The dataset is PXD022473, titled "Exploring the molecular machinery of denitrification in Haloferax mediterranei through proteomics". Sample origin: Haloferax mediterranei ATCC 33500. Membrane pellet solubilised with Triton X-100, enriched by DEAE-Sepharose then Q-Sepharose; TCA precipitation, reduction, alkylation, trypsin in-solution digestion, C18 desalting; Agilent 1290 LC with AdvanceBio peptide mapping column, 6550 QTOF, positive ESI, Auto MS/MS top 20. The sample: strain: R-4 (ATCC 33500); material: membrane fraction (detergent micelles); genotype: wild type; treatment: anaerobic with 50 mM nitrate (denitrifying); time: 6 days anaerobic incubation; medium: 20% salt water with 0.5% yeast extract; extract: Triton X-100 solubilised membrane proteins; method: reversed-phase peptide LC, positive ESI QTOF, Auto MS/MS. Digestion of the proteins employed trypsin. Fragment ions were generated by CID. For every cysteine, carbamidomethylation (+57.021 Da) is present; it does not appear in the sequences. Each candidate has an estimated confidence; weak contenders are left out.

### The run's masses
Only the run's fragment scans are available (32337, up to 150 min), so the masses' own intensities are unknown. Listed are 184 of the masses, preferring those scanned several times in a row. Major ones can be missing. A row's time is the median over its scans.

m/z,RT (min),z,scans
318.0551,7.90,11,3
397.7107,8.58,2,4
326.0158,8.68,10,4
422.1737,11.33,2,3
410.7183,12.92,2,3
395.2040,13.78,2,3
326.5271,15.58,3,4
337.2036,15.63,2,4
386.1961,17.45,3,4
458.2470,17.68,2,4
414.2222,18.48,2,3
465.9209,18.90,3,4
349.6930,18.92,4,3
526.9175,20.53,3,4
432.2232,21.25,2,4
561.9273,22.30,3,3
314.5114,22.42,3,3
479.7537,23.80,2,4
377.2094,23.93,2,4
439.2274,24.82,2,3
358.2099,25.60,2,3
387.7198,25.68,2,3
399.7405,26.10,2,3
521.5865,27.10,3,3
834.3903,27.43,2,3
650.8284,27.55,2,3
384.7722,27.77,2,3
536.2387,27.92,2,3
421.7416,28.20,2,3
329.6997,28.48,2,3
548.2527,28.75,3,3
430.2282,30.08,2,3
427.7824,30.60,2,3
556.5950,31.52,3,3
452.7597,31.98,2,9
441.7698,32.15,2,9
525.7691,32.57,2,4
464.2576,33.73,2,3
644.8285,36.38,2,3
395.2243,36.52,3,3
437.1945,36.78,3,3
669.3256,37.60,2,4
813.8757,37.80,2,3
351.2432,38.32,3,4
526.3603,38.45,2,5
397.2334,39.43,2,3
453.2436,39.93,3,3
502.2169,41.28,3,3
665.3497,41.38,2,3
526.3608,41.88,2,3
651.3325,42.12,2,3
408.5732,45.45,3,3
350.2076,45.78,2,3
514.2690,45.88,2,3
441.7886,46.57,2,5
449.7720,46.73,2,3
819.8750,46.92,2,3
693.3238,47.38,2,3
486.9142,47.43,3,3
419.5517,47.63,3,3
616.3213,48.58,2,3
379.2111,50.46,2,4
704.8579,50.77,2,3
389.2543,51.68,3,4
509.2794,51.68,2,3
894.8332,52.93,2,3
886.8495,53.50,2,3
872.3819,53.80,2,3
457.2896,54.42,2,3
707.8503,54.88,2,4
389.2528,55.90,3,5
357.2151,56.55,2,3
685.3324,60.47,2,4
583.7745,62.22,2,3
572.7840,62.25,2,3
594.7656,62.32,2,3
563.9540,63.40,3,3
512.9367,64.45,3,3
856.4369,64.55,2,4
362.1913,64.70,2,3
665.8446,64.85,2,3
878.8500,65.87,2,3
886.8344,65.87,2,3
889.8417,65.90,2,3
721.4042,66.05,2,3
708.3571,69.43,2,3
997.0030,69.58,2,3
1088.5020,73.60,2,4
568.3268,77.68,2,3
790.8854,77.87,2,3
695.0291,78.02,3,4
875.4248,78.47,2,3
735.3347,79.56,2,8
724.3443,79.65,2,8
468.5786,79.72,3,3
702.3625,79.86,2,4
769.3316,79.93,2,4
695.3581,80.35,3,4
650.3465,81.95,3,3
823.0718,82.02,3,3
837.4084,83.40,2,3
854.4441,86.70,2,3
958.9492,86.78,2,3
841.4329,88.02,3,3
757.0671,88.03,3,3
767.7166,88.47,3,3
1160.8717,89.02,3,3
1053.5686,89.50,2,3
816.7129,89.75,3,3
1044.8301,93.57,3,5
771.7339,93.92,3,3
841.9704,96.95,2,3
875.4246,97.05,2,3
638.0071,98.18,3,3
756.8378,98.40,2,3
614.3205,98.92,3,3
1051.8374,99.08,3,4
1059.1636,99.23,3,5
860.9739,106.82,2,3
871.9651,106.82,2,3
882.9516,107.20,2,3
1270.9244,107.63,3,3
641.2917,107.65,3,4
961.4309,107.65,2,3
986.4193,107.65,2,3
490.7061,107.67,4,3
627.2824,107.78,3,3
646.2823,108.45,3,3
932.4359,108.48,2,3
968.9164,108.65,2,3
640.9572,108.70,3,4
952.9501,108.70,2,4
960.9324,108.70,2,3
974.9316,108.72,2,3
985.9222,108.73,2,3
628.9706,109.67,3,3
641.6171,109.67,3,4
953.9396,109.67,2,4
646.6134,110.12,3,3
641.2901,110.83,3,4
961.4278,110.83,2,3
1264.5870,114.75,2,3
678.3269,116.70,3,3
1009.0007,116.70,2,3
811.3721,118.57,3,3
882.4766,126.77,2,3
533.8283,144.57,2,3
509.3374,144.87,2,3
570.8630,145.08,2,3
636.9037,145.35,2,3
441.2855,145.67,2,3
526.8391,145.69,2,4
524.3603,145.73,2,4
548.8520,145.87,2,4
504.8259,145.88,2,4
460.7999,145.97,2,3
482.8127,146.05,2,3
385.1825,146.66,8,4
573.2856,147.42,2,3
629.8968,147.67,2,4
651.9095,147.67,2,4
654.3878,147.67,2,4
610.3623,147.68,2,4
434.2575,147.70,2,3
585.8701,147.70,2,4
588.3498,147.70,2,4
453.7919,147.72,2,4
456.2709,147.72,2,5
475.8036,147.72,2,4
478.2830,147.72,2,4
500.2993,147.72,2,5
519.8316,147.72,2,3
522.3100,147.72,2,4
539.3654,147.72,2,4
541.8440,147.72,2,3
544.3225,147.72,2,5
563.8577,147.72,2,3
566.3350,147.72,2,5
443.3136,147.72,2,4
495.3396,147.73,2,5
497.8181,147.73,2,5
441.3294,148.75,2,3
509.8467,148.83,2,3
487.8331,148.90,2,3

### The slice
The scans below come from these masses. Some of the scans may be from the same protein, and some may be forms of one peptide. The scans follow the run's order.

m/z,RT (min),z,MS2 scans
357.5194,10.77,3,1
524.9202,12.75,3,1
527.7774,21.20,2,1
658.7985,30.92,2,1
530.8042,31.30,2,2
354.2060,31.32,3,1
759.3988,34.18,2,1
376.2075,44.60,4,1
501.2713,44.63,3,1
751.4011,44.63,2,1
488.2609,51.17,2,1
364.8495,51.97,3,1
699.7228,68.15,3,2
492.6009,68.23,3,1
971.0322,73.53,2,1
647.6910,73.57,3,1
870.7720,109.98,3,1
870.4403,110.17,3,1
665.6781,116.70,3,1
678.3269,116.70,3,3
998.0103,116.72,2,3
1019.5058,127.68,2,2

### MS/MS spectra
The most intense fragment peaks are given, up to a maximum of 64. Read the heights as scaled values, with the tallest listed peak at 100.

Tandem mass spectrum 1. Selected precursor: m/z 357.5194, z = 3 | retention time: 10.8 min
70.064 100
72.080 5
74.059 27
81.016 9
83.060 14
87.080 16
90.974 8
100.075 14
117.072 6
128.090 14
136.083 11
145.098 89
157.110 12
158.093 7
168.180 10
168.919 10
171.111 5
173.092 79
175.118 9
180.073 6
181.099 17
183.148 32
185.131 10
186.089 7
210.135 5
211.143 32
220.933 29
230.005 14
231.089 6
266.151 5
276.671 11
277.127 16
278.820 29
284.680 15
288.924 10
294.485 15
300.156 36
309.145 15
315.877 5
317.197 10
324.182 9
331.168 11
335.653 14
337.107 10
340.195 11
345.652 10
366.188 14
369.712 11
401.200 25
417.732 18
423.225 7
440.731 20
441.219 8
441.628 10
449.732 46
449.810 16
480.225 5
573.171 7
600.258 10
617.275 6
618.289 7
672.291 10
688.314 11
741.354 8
Ranking:
  ATPIAHTM[Oxidation]GR (confidence 99%)
From: Small ribosomal subunit protein uS7 (rps7, I3R1G8)
Annotation: y1 at 175.118 | y4 at 480.225 | y5 at 617.275 | y5++ at 309.145 | y6 at 688.314 | y7++ at 401.200 | y8++ at 449.732 | y8+++ at 300.156 | b2 at 173.092 | y1-H2O at 157.110 | y1-NH3 at 158.093 | y5-NH3 at 600.258 | y6-H2O++ at 335.653 | y8-CH4SO++ at 417.732 | y8-H2O++ at 440.731 | y8-NH3++ at 441.219 | a2 at 145.098 | internal PI-CO at 183.148 | internal PI at 211.143 | immonium P at 70.064 | immonium T at 74.059

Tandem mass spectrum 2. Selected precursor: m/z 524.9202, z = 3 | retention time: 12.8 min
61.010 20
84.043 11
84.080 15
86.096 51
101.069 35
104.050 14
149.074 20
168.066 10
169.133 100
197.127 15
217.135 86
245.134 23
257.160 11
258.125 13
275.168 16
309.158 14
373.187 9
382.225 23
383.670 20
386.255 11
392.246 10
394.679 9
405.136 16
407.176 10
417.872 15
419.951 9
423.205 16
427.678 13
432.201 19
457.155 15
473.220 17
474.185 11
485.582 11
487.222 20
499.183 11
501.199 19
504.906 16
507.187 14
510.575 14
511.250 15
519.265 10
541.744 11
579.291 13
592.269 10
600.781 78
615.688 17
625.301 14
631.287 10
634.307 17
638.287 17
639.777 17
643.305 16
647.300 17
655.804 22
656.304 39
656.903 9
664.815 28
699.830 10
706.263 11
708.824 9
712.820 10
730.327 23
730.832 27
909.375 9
Ranking: none found

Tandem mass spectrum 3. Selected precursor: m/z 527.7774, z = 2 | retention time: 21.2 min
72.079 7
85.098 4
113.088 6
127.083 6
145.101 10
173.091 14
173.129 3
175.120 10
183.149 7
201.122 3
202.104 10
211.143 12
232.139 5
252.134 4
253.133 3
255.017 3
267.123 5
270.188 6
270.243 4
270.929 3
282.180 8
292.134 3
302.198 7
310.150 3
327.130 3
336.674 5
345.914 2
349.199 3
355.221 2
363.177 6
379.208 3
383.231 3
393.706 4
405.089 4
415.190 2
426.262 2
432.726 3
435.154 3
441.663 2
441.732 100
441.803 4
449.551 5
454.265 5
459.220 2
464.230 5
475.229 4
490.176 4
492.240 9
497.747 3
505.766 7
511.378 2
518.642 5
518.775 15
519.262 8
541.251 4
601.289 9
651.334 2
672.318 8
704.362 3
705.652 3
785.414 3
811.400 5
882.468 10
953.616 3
Relative to scan 1, this peptide measures about 16.00 Da lighter. The peaks in common include that scan's b2 and y1. Moved by the same mass, divided by the ion's charge: scan 1's y4 to 464.230, y5 to 601.289, y6 to 672.318, y8++ to 441.732.
Ranking:
  ATPIAHTMGR (confidence 99%)
From: Small ribosomal subunit protein uS7 (rps7, I3R1G8)
Annotation: y1 at 175.120 | y2 at 232.139 | y3 at 363.177 | y4 at 464.230 | y5 at 601.289 | y6 at 672.318 | y7 at 785.414 | y8 at 882.468 | y8++ at 441.732 | b2 at 173.091 | b4 at 383.231 | b5 at 454.265 | y8-H2O++ at 432.726 | b3-H2O at 252.134 | prec-H2O++ at 518.775 | prec-NH3++ at 519.262 | internal PI-CO at 183.149 | internal PI at 211.143 | internal PIA at 282.180 | internal AHT at 310.150

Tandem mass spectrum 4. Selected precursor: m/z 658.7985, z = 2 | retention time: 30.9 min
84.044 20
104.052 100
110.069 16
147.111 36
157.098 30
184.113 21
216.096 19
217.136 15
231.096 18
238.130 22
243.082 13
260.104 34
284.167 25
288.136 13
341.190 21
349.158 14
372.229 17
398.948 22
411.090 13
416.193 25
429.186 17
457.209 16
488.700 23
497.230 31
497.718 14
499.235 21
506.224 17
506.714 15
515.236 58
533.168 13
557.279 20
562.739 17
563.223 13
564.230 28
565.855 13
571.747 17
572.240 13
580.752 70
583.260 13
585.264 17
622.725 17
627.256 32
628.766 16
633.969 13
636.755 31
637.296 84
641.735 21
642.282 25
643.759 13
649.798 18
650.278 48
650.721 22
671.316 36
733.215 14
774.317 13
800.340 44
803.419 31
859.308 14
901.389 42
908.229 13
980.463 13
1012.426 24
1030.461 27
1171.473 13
Ranking:
  [Carbamyl]-LMQTEDNTGHK (confidence 90%)
From: Small ribosomal subunit protein uS7 (rps7, I3R1G8)
Annotation: y1 at 147.111 | y2 at 284.167 | y3 at 341.190 | y6 at 671.316 | y7 at 800.340 | y8 at 901.389 | y9++ at 515.236 | y10++ at 580.752 | b1 at 157.098 | b2 at 288.136 | b3 at 416.193 | y9-NH3 at 1012.426 | y9-H2O++ at 506.224 | y9-NH3++ at 506.714 | y10-H2O++ at 571.747 | y10-NH3++ at 572.240 | b4-H2O at 499.235 | prec-H2O++ at 649.798 | prec-NH3++ at 650.278 | internal NT at 216.096 | internal TE at 231.096 | internal MQ at 260.104 | immonium E-H2O at 84.044 | immonium M at 104.052 | immonium H at 110.069

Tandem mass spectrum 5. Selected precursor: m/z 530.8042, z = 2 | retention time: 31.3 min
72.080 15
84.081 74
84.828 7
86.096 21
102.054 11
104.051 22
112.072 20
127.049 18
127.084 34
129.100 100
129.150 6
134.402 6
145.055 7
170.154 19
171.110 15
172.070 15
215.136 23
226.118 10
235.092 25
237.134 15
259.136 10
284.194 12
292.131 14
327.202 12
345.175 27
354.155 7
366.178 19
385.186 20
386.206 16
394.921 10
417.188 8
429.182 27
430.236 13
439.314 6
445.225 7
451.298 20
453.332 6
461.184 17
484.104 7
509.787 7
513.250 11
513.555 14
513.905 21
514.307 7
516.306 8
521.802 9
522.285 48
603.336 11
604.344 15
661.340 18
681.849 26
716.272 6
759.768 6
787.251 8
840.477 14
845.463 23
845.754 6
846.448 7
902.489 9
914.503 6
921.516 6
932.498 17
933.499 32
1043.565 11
Ranking:
  KSEISIVER (confidence 99%)
From: Small ribosomal subunit protein uS7 (rps7, I3R1G8)
Annotation: y4 at 516.306 | y5 at 603.336 | y7 at 845.463 | y8 at 932.498 | b3 at 345.175 | y3-NH3 at 386.206 | y8-H2O at 914.503 | prec-H2O++ at 521.802 | prec-NH3++ at 522.285 | immonium V at 72.080 | immonium K-NH3 at 84.081 | immonium L/I at 86.096 | immonium E at 102.054

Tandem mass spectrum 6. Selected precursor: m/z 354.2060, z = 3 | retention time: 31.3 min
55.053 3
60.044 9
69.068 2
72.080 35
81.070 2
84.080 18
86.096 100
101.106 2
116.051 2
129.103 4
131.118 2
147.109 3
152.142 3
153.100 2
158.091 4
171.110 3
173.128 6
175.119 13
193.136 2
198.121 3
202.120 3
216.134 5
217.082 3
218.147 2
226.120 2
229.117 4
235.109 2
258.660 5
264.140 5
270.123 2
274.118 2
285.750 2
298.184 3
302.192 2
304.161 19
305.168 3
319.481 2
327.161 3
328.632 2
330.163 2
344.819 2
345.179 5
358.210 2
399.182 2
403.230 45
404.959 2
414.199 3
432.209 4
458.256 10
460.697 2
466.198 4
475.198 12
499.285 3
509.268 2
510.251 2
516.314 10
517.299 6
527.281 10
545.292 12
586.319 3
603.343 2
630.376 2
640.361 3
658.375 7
Same neutral mass as scan 5, in a different charge state and at about the same time. Shared peaks include that scan's b3, y4 and y5.
Ranking:
  KSEISIVER (confidence 99%)
From: Small ribosomal subunit protein uS7 (rps7, I3R1G8)
Annotation: y1 at 175.119 | y2 at 304.161 | y3 at 403.230 | y3++ at 202.120 | y4 at 516.314 | y4++ at 258.660 | y5 at 603.343 | b2 at 216.134 | b3 at 345.179 | b4 at 458.256 | b5 at 545.292 | b6 at 658.375 | y1-NH3 at 158.091 | y4-NH3 at 499.285 | y5-NH3 at 586.319 | b2-H2O at 198.121 | b3-H2O at 327.161 | b5-H2O at 527.281 | b6-H2O at 640.361 | a1 at 101.106 | a5 at 517.299 | internal SE at 217.082 | internal VE at 229.117 | internal SEI at 330.163 | immonium S at 60.044 | immonium V at 72.080 | immonium K-NH3 at 84.080 | immonium L/I at 86.096

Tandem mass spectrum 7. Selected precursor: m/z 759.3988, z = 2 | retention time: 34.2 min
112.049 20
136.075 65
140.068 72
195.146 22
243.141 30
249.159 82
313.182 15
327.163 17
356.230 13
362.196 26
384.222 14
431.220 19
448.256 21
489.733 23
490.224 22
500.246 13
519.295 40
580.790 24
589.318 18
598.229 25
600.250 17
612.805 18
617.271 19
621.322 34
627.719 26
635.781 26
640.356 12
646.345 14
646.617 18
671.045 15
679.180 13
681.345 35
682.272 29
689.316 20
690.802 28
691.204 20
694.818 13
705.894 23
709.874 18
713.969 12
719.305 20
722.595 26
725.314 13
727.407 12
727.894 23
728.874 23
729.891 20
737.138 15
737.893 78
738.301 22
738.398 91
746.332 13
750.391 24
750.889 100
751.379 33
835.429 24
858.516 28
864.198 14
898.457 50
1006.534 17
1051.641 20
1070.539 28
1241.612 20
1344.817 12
Ranking:
  YIK[Carbamyl]ATPIAHTM[Oxidation]GR (confidence 35%)
From: Small ribosomal subunit protein uS7 (rps7, I3R1G8), if the peptide is right
Annotation: y5 at 617.271 | y8 at 898.457 | y9++ at 500.246 | y10 at 1070.539 | y11++ at 621.322 | b3 at 448.256 | b4 at 519.295 | y5-NH3 at 600.250 | y10-CH4SO at 1006.534 | y11-NH3++ at 612.805 | a2 at 249.159 | prec-H2O++ at 750.391 | prec-NH3++ at 750.889 | internal IK[Carbamyl]A at 356.230 | immonium Y at 136.075

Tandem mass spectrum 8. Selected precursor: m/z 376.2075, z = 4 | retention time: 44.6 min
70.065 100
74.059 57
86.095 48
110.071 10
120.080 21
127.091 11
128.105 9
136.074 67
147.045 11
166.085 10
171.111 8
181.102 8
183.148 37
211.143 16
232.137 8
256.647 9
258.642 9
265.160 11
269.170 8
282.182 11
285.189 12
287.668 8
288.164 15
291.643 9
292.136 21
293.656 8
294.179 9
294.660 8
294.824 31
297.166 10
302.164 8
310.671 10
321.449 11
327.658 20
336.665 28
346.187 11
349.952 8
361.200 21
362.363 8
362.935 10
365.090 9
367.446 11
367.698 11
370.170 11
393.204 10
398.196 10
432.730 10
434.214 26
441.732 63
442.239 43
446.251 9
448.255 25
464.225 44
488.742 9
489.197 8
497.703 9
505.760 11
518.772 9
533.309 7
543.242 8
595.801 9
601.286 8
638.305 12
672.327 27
Against scan 3, this peptide measures about 447.26 Da heavier. Shared peaks include that scan's y2, y4, y5, y6 and y8++.
Ranking:
  YIK[Carbamyl]ATPIAHTMGR (confidence 55%)
  [Carbamyl]-YIKATPIAHTMGR (confidence 30%)
From: Small ribosomal subunit protein uS7 (rps7, I3R1G8)
Annotation (top candidate): y2 at 232.137 | y4 at 464.225 | y5 at 601.286 | y6 at 672.327 | y6++ at 336.665 | y7++ at 393.204 | y8++ at 441.732 | y8+++ at 294.824 | b3 at 448.255 | b5++ at 310.671 | y6-H2O++ at 327.658 | y8-H2O++ at 432.730 | y10-H2O++ at 518.772 | b5-NH3++ at 302.164 | internal PI-CO at 183.148 | internal PI at 211.143 | internal PIA at 282.182 | internal IK[Carbamyl] at 285.189 | immonium P at 70.065 | immonium T at 74.059 | immonium L/I at 86.095 | immonium H at 110.071 | immonium Y at 136.074

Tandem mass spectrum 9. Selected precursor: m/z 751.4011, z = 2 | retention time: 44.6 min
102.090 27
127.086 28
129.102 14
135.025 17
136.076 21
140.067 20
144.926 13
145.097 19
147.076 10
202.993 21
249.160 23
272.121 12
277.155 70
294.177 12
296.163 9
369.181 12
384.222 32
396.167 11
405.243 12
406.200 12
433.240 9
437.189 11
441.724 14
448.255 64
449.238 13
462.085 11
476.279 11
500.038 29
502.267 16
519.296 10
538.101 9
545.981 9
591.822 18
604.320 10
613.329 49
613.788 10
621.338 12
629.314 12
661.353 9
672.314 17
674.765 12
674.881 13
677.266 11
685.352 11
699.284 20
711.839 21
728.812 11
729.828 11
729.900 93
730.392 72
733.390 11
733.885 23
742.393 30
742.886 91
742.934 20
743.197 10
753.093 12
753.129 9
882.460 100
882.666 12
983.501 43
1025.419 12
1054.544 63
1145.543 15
Ranking:
  YIK[Carbamyl]ATPIAHTMGR (confidence 40%)
From: Small ribosomal subunit protein uS7 (rps7, I3R1G8), if the peptide is right
Annotation: y6 at 672.314 | y8 at 882.460 | y9 at 983.501 | y10 at 1054.544 | y11++ at 613.329 | b2 at 277.155 | b3 at 448.255 | b4 at 519.296 | y11-H2O++ at 604.320 | y12-NH3++ at 661.353 | b4-NH3 at 502.267 | a2 at 249.160 | prec-H2O++ at 742.393 | prec-NH3++ at 742.886 | immonium Y at 136.076

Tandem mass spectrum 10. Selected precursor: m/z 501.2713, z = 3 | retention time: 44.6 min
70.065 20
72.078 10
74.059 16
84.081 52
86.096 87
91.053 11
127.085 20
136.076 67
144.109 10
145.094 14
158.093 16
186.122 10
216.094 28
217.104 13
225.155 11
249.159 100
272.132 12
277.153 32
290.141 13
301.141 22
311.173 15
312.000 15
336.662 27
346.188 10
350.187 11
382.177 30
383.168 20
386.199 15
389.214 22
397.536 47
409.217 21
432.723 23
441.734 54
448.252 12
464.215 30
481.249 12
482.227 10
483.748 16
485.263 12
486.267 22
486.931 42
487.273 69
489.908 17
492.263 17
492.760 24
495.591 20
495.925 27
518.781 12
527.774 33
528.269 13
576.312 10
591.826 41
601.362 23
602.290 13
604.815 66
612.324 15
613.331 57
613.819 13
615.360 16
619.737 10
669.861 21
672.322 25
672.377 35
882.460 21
Against scan 3, this peptide measures about 447.25 Da heavier. Recurring here: that scan's y6, y8 and y8++.
Ranking:
  YIK[Carbamyl]ATPIAHTMGR (confidence 90%)
From: Small ribosomal subunit protein uS7 (rps7, I3R1G8)
Annotation: y6 at 672.322 | y6++ at 336.662 | y8 at 882.460 | y8++ at 441.734 | y9++ at 492.263 | y10++ at 527.774 | y11++ at 613.331 | y11+++ at 409.217 | y12++ at 669.861 | b2 at 277.153 | b3 at 448.252 | y1-NH3 at 158.093 | y8-H2O++ at 432.723 | y9-NH3++ at 483.748 | y11-NH3++ at 604.815 | a2 at 249.159 | prec-NH3+++ at 495.591 | immonium P at 70.065 | immonium T at 74.059 | immonium L/I at 86.096 | immonium Y at 136.076 | prec-NH3+++ M+1 at 495.925

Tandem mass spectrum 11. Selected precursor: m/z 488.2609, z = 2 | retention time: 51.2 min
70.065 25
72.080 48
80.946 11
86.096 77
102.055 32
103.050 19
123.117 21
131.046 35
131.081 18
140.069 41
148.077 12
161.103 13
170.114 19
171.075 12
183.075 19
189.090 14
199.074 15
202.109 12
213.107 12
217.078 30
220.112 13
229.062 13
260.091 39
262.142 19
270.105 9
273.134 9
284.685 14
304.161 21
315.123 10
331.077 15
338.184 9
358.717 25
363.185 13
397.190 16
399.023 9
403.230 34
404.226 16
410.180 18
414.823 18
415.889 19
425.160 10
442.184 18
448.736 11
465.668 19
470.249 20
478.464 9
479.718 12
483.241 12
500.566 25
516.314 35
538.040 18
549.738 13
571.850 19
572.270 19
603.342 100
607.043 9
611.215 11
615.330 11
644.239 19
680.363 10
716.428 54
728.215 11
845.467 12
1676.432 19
Relative to scan 5, the neutral mass is about 85.09 Da lighter. Shared peaks include scan 5's y4, y5 and y7. Shifted by that mass: scan 5's b3 to 260.091 (b2 here).
Ranking:
  [Carbamyl]-SEISIVER (confidence 80%)
From: Small ribosomal subunit protein uS7 (rps7, I3R1G8), if the peptide is right
Annotation: y2 at 304.161 | y3 at 403.230 | y4 at 516.314 | y5 at 603.342 | y6 at 716.428 | y6++ at 358.717 | y7 at 845.467 | b1 at 131.046 | b2 at 260.091 | a1 at 103.050 | immonium V at 72.080 | immonium L/I at 86.096 | immonium E at 102.055

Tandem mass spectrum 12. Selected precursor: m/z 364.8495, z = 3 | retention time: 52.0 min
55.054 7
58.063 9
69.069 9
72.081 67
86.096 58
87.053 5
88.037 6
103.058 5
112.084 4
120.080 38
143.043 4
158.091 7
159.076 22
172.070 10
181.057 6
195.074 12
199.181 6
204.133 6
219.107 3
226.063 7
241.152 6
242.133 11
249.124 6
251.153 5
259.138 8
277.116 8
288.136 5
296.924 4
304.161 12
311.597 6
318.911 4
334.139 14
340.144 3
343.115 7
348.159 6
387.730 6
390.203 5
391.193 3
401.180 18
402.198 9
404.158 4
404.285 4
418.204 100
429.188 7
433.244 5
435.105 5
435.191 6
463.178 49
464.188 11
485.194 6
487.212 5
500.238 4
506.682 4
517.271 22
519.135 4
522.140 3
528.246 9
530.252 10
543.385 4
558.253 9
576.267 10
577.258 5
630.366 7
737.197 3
Ranking:
  DAFEIVNER (confidence 99%)
From: Small ribosomal subunit protein uS7 (rps7, I3R1G8)
Annotation: y2 at 304.161 | y3 at 418.204 | y4 at 517.271 | y4++ at 259.138 | y5 at 630.366 | b3 at 334.139 | b4 at 463.178 | b5 at 576.267 | y1-NH3 at 158.091 | y3-NH3 at 401.180 | y4-NH3 at 500.238 | b5-H2O at 558.253 | a2 at 159.076 | internal FE-CO at 249.124 | internal FE at 277.116 | internal FEI at 390.203 | immonium V at 72.081 | immonium L/I at 86.096 | immonium F at 120.080

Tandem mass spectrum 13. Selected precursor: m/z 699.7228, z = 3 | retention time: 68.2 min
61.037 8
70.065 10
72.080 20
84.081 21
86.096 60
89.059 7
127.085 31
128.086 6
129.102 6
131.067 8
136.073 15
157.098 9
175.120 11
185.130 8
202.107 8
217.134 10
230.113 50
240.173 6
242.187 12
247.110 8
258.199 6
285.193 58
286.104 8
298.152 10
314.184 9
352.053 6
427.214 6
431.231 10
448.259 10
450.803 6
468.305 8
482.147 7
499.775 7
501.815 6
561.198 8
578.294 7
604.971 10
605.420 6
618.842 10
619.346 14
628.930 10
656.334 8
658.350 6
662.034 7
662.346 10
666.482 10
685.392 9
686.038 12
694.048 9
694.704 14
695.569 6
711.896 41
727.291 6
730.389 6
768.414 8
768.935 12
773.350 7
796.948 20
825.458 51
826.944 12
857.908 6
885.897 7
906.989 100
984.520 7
Ranking:
  LK[Carbamyl]YGGISVPQAVDVAPQRR (confidence 30%)
  [Carbamyl]-LKYGGISVPQAVDVAPQRR (confidence 10%)
From: Small ribosomal subunit protein uS7 (rps7, I3R1G8), if the peptide is right
Annotation (top candidate): y1 at 175.120 | y5++ at 314.184 | y11++ at 618.842 | y13++ at 711.896 | y15++ at 796.948 | y16++ at 825.458 | y17++ at 906.989 | b2 at 285.193 | b3 at 448.259 | b3-NH3 at 431.231 | b6-NH3 at 658.350 | prec-NH3+++ at 694.048 | immonium P at 70.065 | immonium V at 72.080 | immonium L/I at 86.096 | immonium Y at 136.073 | y11++ M+1 at 619.346

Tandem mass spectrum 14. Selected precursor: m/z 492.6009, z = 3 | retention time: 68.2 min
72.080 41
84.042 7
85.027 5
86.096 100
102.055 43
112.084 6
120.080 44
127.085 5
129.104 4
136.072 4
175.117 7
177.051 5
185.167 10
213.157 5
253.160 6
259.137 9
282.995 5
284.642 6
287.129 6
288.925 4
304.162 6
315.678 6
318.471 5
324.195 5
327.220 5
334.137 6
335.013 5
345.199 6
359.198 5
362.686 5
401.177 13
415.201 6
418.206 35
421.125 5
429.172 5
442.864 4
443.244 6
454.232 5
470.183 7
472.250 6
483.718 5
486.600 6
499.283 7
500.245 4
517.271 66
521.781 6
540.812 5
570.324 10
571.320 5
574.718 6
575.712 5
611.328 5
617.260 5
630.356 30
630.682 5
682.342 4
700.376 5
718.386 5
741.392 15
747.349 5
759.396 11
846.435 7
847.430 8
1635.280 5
Against scan 12, this peptide measures about 383.25 Da heavier. The peaks in common include that scan's y2, y3, y4, y4++ and y5. Shifted by that mass: that scan's b4 to 846.435 (b7 here).
Ranking:
  IVK[Carbamyl]DAFEIVNER (confidence 85%)
From: Small ribosomal subunit protein uS7 (rps7, I3R1G8)
Annotation: y1 at 175.117 | y2 at 304.162 | y3 at 418.206 | y4 at 517.271 | y4++ at 259.137 | y5 at 630.356 | y5++ at 315.678 | y6 at 759.396 | b2 at 213.157 | b4 at 499.283 | b5 at 570.324 | b6++ at 359.198 | b7 at 846.435 | y2-NH3 at 287.129 | y3-NH3 at 401.177 | y4-NH3 at 500.245 | y6-H2O at 741.392 | b6-NH3 at 700.376 | b7-NH3++ at 415.201 | a2 at 185.167 | prec-H2O+++ at 486.600 | internal DAF at 334.137 | immonium V at 72.080 | immonium L/I at 86.096 | immonium E at 102.055 | immonium F at 120.080

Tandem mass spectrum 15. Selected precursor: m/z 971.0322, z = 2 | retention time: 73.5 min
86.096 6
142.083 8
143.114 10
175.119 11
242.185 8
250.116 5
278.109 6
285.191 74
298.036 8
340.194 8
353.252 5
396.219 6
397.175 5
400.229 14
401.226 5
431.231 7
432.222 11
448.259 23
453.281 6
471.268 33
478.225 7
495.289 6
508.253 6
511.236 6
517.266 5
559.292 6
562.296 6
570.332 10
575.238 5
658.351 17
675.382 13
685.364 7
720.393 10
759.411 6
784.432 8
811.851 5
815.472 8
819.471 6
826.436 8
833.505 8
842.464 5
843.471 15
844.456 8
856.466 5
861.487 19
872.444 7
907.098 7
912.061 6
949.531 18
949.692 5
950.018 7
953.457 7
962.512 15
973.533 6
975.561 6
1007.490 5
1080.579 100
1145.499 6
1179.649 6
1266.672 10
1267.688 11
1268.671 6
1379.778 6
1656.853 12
Ranking:
  LK[Carbamyl]YGGISVPQAVDVAPQR (confidence 55%)
  [Carbamyl]-LKYGGISVPQAVDVAPQR (confidence 35%)
From: Small ribosomal subunit protein uS7 (rps7, I3R1G8)
Annotation (top candidate): y1 at 175.119 | y3 at 400.229 | y4 at 471.268 | y5 at 570.332 | y6 at 685.364 | y7 at 784.432 | y10 at 1080.579 | y11 at 1179.649 | y12 at 1266.672 | y13 at 1379.778 | y16 at 1656.853 | b2 at 285.191 | b3 at 448.259 | b5 at 562.296 | b6 at 675.382 | b8 at 861.487 | b3-NH3 at 431.231 | b6-NH3 at 658.351 | b8-H2O at 843.471 | b8-NH3 at 844.456 | prec-NH3++ at 962.512 | immonium L/I at 86.096

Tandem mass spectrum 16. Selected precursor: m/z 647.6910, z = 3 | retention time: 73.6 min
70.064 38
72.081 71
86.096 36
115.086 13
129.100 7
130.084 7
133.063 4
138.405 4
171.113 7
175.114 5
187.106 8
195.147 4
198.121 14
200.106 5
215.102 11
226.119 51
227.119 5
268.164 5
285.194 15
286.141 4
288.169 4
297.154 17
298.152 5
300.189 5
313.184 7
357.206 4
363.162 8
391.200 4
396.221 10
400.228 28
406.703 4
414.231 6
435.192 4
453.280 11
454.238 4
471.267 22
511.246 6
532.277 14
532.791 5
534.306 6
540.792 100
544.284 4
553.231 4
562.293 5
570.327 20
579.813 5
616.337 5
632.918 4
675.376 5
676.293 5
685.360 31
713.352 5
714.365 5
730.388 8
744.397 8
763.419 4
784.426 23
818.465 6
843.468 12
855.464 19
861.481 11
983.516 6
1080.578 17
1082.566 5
Ranking:
  LK[Carbamyl]YGGISVPQAVDVAPQR (confidence 75%)
  [Carbamyl]-LKYGGISVPQAVDVAPQR (confidence 15%)
From: Small ribosomal subunit protein uS7 (rps7, I3R1G8)
Annotation (top candidate): y3 at 400.228 | y4 at 471.267 | y5 at 570.327 | y6 at 685.360 | y7 at 784.426 | y8 at 855.464 | y9 at 983.516 | y10 at 1080.578 | y10++ at 540.792 | b2 at 285.194 | b5 at 562.293 | b6 at 675.376 | b8 at 861.481 | y4-NH3 at 454.238 | y10-NH3++ at 532.277 | b2-NH3 at 268.164 | b5-H2O at 544.284 | b7-H2O at 744.397 | b8-H2O at 843.468 | internal GI at 171.113 | internal SV at 187.106 | internal PQ-CO at 198.121 | internal VD at 215.102 | internal PQ at 226.119 | internal AVD at 286.141 | internal PQA at 297.154 | internal ISV at 300.189 | internal VPQA at 396.221 | internal PQAVD at 511.246 | immonium P at 70.064 | immonium V at 72.081 | immonium L/I at 86.096

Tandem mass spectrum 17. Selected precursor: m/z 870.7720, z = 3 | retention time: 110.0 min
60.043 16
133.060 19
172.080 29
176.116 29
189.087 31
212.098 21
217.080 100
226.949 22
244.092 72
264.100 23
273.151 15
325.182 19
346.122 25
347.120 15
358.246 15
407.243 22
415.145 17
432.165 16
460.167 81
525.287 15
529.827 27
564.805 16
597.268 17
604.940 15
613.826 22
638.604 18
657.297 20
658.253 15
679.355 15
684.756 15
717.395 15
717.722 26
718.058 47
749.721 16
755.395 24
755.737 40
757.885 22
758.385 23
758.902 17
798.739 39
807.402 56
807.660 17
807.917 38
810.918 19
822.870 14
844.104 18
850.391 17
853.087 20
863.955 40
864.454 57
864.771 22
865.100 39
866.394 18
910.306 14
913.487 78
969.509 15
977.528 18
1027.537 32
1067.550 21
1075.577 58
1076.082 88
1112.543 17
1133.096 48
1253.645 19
Ranking:
  SEENPVQ[Deamidated]VLVSAVENAGPREETVR (confidence 60%)
  SEEN[Deamidated]PVQVLVSAVENAGPREETVR (confidence 20%)
From: Small ribosomal subunit protein uS7 (rps7, I3R1G8), if the peptide is right
Annotation (top candidate): y14++ at 757.885 | y15++ at 807.402 | y16++ at 863.955 | y17++ at 913.487 | y19++ at 1027.537 | y20++ at 1076.082 | y21++ at 1133.096 | y22+++ at 798.739 | b2 at 217.080 | b3 at 346.122 | b4 at 460.167 | y18-NH3++ at 969.509 | y20-NH3++ at 1067.550 | y23-NH3++ at 1253.645 | b8-H2O at 866.394 | a1 at 60.043 | a2 at 189.087 | prec-H2O+++ at 864.771 | prec-NH3+++ at 865.100 | internal EN at 244.092 | y14++ M+1 at 758.385 | y16++ M+1 at 864.454

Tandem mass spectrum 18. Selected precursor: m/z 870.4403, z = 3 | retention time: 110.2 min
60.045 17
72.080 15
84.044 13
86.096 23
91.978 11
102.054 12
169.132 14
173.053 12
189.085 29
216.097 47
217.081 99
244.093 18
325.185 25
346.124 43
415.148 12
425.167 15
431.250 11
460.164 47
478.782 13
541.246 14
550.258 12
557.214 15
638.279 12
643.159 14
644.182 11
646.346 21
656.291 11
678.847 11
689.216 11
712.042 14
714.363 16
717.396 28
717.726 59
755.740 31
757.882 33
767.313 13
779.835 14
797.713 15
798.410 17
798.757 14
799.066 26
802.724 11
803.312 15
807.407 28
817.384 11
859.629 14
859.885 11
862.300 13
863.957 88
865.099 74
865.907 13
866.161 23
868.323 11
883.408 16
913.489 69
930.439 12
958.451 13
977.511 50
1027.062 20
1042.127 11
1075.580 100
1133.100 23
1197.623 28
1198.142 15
Ranking:
  SEENPVQVLVSAVENAGPREETVR (confidence 90%)
From: Small ribosomal subunit protein uS7 (rps7, I3R1G8)
Annotation: y12++ at 678.847 | y13++ at 714.363 | y14++ at 757.882 | y15++ at 807.407 | y16++ at 863.957 | y17++ at 913.489 | y18++ at 977.511 | y19++ at 1027.062 | y20++ at 1075.580 | b2 at 217.081 | b3 at 346.124 | b4 at 460.164 | b5 at 557.214 | b6 at 656.291 | b8 at 883.408 | y15-H2O++ at 798.410 | b6-H2O at 638.279 | b7-NH3 at 767.313 | a1 at 60.045 | a2 at 189.085 | internal EN-CO at 216.097 | internal EN at 244.093 | internal PVQ at 325.185 | immonium V at 72.080 | immonium E-H2O at 84.044 | immonium L/I at 86.096 | immonium E at 102.054

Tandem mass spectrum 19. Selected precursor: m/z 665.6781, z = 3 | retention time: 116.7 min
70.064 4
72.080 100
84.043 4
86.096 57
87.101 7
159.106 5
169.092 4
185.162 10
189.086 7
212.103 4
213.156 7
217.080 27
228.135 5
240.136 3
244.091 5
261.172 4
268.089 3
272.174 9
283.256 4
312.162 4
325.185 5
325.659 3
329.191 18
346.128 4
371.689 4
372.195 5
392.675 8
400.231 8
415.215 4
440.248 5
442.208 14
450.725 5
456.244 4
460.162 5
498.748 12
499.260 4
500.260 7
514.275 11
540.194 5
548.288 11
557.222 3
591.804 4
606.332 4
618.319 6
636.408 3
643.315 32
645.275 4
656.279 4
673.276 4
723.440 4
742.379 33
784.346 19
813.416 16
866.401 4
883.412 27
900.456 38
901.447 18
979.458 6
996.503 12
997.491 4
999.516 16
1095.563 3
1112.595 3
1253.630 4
Against scan 18, the neutral mass is about 614.29 Da lighter. Shared peaks include that scan's b2, b3, b4, b5, b6 and b8. Shifted by that mass, divided by the ion's charge: that scan's y15++ to 500.260 (y10++ here), y17++ to 606.332 (y12++ here).
Ranking:
  SEENPVQVLVSAVENAGPR (confidence 99%)
From: Small ribosomal subunit protein uS7 (rps7, I3R1G8)
Annotation: y2 at 272.174 | y3 at 329.191 | y4 at 400.231 | y5 at 514.275 | y6 at 643.315 | y7 at 742.379 | y7++ at 371.689 | y8 at 813.416 | y9 at 900.456 | y9++ at 450.725 | y10 at 999.516 | y10++ at 500.260 | y11 at 1112.595 | y12++ at 606.332 | b2 at 217.080 | b3 at 346.128 | b4 at 460.162 | b5 at 557.222 | b6 at 656.279 | b7 at 784.346 | b8 at 883.412 | b9 at 996.503 | b10 at 1095.563 | b12 at 1253.630 | y3-NH3 at 312.162 | y9-NH3++ at 442.208 | y11-NH3++ at 548.288 | b5-NH3 at 540.194 | b8-NH3 at 866.401 | b9-NH3 at 979.458 | a2 at 189.086 | internal NP at 212.103 | internal VQ at 228.135 | internal EN at 244.091 | internal PVQ at 325.185 | internal PVQVLV at 636.408 | immonium P at 70.064 | immonium V at 72.080 | immonium E-H2O at 84.043 | immonium L/I at 86.096

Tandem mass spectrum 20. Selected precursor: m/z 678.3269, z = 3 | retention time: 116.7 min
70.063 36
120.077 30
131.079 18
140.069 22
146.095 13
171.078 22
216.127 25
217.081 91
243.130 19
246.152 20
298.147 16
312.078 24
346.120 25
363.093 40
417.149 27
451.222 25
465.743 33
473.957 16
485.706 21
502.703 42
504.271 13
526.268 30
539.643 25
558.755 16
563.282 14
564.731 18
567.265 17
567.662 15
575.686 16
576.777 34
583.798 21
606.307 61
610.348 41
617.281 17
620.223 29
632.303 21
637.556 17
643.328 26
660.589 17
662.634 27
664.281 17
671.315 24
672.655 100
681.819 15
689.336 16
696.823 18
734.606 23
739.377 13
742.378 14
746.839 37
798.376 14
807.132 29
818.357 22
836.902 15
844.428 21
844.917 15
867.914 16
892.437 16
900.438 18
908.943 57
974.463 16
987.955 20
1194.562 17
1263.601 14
Ranking: none found

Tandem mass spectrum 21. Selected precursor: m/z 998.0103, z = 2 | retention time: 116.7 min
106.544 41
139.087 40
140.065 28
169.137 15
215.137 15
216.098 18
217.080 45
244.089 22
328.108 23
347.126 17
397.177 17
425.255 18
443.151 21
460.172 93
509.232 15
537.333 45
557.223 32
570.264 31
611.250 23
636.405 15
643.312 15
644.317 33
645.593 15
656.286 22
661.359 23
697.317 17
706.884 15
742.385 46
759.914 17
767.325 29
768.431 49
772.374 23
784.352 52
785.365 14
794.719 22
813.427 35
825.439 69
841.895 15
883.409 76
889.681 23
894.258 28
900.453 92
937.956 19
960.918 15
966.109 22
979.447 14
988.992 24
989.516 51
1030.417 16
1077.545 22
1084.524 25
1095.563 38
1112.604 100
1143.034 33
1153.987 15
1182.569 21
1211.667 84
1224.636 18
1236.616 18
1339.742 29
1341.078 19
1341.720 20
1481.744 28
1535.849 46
Same neutral mass as scan 19, at another charge and at about the same time. The peaks in common include that scan's b7, b8, b10, y6, y7, y8, y9 and y11.
Ranking:
  SEENPVQVLVSAVENAGPR (confidence 99%)
From: Small ribosomal subunit protein uS7 (rps7, I3R1G8)
Annotation: y6 at 643.312 | y7 at 742.385 | y8 at 813.427 | y9 at 900.453 | y11 at 1112.604 | y12 at 1211.667 | y13 at 1339.742 | y15 at 1535.849 | y15++ at 768.431 | y16++ at 825.439 | b2 at 217.080 | b4 at 460.172 | b5 at 557.223 | b6 at 656.286 | b7 at 784.352 | b8 at 883.409 | b10 at 1095.563 | b14 at 1481.744 | y13-H2O++ at 661.359 | y15-NH3++ at 759.914 | b3-H2O at 328.108 | b7-NH3 at 767.325 | b10-H2O at 1077.545 | b12-NH3 at 1236.616 | prec-H2O++ at 988.992 | prec-NH3++ at 989.516 | internal PVQVLV at 636.405

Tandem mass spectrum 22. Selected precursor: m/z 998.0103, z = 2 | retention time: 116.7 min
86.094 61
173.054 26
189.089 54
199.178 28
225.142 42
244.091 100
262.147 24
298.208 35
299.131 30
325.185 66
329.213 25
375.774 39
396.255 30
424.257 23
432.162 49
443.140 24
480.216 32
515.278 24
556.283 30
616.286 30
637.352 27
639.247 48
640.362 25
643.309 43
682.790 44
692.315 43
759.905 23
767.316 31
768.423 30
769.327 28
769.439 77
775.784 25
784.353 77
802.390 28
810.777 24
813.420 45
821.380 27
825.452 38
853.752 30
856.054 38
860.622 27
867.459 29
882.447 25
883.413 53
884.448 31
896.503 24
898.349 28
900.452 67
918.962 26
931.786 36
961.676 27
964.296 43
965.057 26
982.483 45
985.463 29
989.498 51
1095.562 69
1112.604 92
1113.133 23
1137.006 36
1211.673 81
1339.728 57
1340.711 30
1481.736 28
The same precursor as scan 21 and at about the same time. Shared peaks include scan 21's y6, y8, y9, y11, y12, y13, y15++ and y16++.
Ranking:
  SEENPVQVLVSAVENAGPR (confidence 99%)
From: Small ribosomal subunit protein uS7 (rps7, I3R1G8)
Annotation: y6 at 643.309 | y8 at 813.420 | y9 at 900.452 | y11 at 1112.604 | y12 at 1211.673 | y13 at 1339.728 | y15++ at 768.423 | y16++ at 825.452 | b7 at 784.353 | b8 at 883.413 | b10 at 1095.562 | b14 at 1481.736 | y9-H2O at 882.447 | y10-NH3 at 982.483 | b4-NH3 at 443.140 | b7-NH3 at 767.316 | a2 at 189.089 | prec-NH3++ at 989.498 | internal PVQ at 325.185 | internal PVQV at 424.257 | immonium L/I at 86.094

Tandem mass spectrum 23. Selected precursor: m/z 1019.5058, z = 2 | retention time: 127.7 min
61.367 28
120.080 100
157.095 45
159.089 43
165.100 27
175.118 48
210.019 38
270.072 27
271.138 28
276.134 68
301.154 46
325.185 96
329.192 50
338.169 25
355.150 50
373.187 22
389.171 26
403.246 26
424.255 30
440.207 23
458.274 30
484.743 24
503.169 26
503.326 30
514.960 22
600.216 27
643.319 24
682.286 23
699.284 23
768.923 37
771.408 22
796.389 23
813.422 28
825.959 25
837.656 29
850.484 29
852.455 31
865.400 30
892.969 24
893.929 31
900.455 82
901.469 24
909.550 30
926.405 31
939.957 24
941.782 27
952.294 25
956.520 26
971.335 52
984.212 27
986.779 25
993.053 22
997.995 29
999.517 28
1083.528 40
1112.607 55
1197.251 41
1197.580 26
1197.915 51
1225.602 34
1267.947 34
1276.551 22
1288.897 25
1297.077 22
Relative to scan 19, the neutral mass is about 42.98 Da heavier. Recurring here: that scan's y3, y6, y8, y9, y10 and y11. Moved by the same mass: that scan's b5 to 600.216, b8 to 926.405.
Ranking:
  [Carbamyl]-SEENPVQVLVSAVENAGPR (confidence 90%)
From: Small ribosomal subunit protein uS7 (rps7, I3R1G8)
Annotation: y1 at 175.118 | y3 at 329.192 | y6 at 643.319 | y8 at 813.422 | y9 at 900.455 | y10 at 999.517 | y11 at 1112.607 | b4 at 503.169 | b5 at 600.216 | b6 at 699.284 | b8 at 926.405 | b11 at 1225.602 | y8-NH3 at 796.389 | internal PVQ at 325.185 | internal PVQV at 424.255

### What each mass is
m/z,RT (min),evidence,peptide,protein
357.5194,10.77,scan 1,ATPIAHTM[Oxidation]GR,rps7
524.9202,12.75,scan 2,unknown,-
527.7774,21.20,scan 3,ATPIAHTMGR,rps7
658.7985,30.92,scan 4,[Carbamyl]-LMQTEDNTGHK,rps7
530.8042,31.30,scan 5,KSEISIVER,rps7
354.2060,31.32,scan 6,KSEISIVER,rps7
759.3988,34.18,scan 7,YIK[Carbamyl]ATPIAHTM[Oxidation]GR (only a guess),"rps7, if the peptide is right"
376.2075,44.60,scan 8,YIK[Carbamyl]ATPIAHTMGR (site uncertain),rps7
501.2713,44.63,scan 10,YIK[Carbamyl]ATPIAHTMGR,rps7
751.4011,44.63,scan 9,YIK[Carbamyl]ATPIAHTMGR (only a guess),"rps7, if the peptide is right"
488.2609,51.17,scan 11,[Carbamyl]-SEISIVER (uncertain),"rps7, if the peptide is right"
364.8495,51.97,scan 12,DAFEIVNER,rps7
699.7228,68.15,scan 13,LK[Carbamyl]YGGISVPQAVDVAPQRR (only a guess),"rps7, if the peptide is right"
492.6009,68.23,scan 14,IVK[Carbamyl]DAFEIVNER,rps7
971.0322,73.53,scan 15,LK[Carbamyl]YGGISVPQAVDVAPQR (site uncertain),rps7
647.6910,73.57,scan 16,LK[Carbamyl]YGGISVPQAVDVAPQR (site uncertain),rps7
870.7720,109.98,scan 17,SEENPVQ[Deamidated]VLVSAVENAGPREETVR (uncertain),"rps7, if the peptide is right"
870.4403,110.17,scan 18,SEENPVQVLVSAVENAGPREETVR,rps7
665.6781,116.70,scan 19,SEENPVQVLVSAVENAGPR,rps7
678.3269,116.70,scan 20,unknown,-
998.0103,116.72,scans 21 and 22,SEENPVQVLVSAVENAGPR,rps7
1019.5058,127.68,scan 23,[Carbamyl]-SEENPVQVLVSAVENAGPR,rps7

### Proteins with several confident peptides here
- Scans 1, 3, 4, 5, 6, 8, 10, 12, 14, 15, 16, 18, 19, 21, 22 and 23: 9 peptides of Small ribosomal subunit protein uS7 (rps7, I3R1G8). These scans cover residues 43-55, 63-71, 76-86 and 92-145 of its 204 residues. Scans 7, 9, 11, 13 and 17 may belong here too.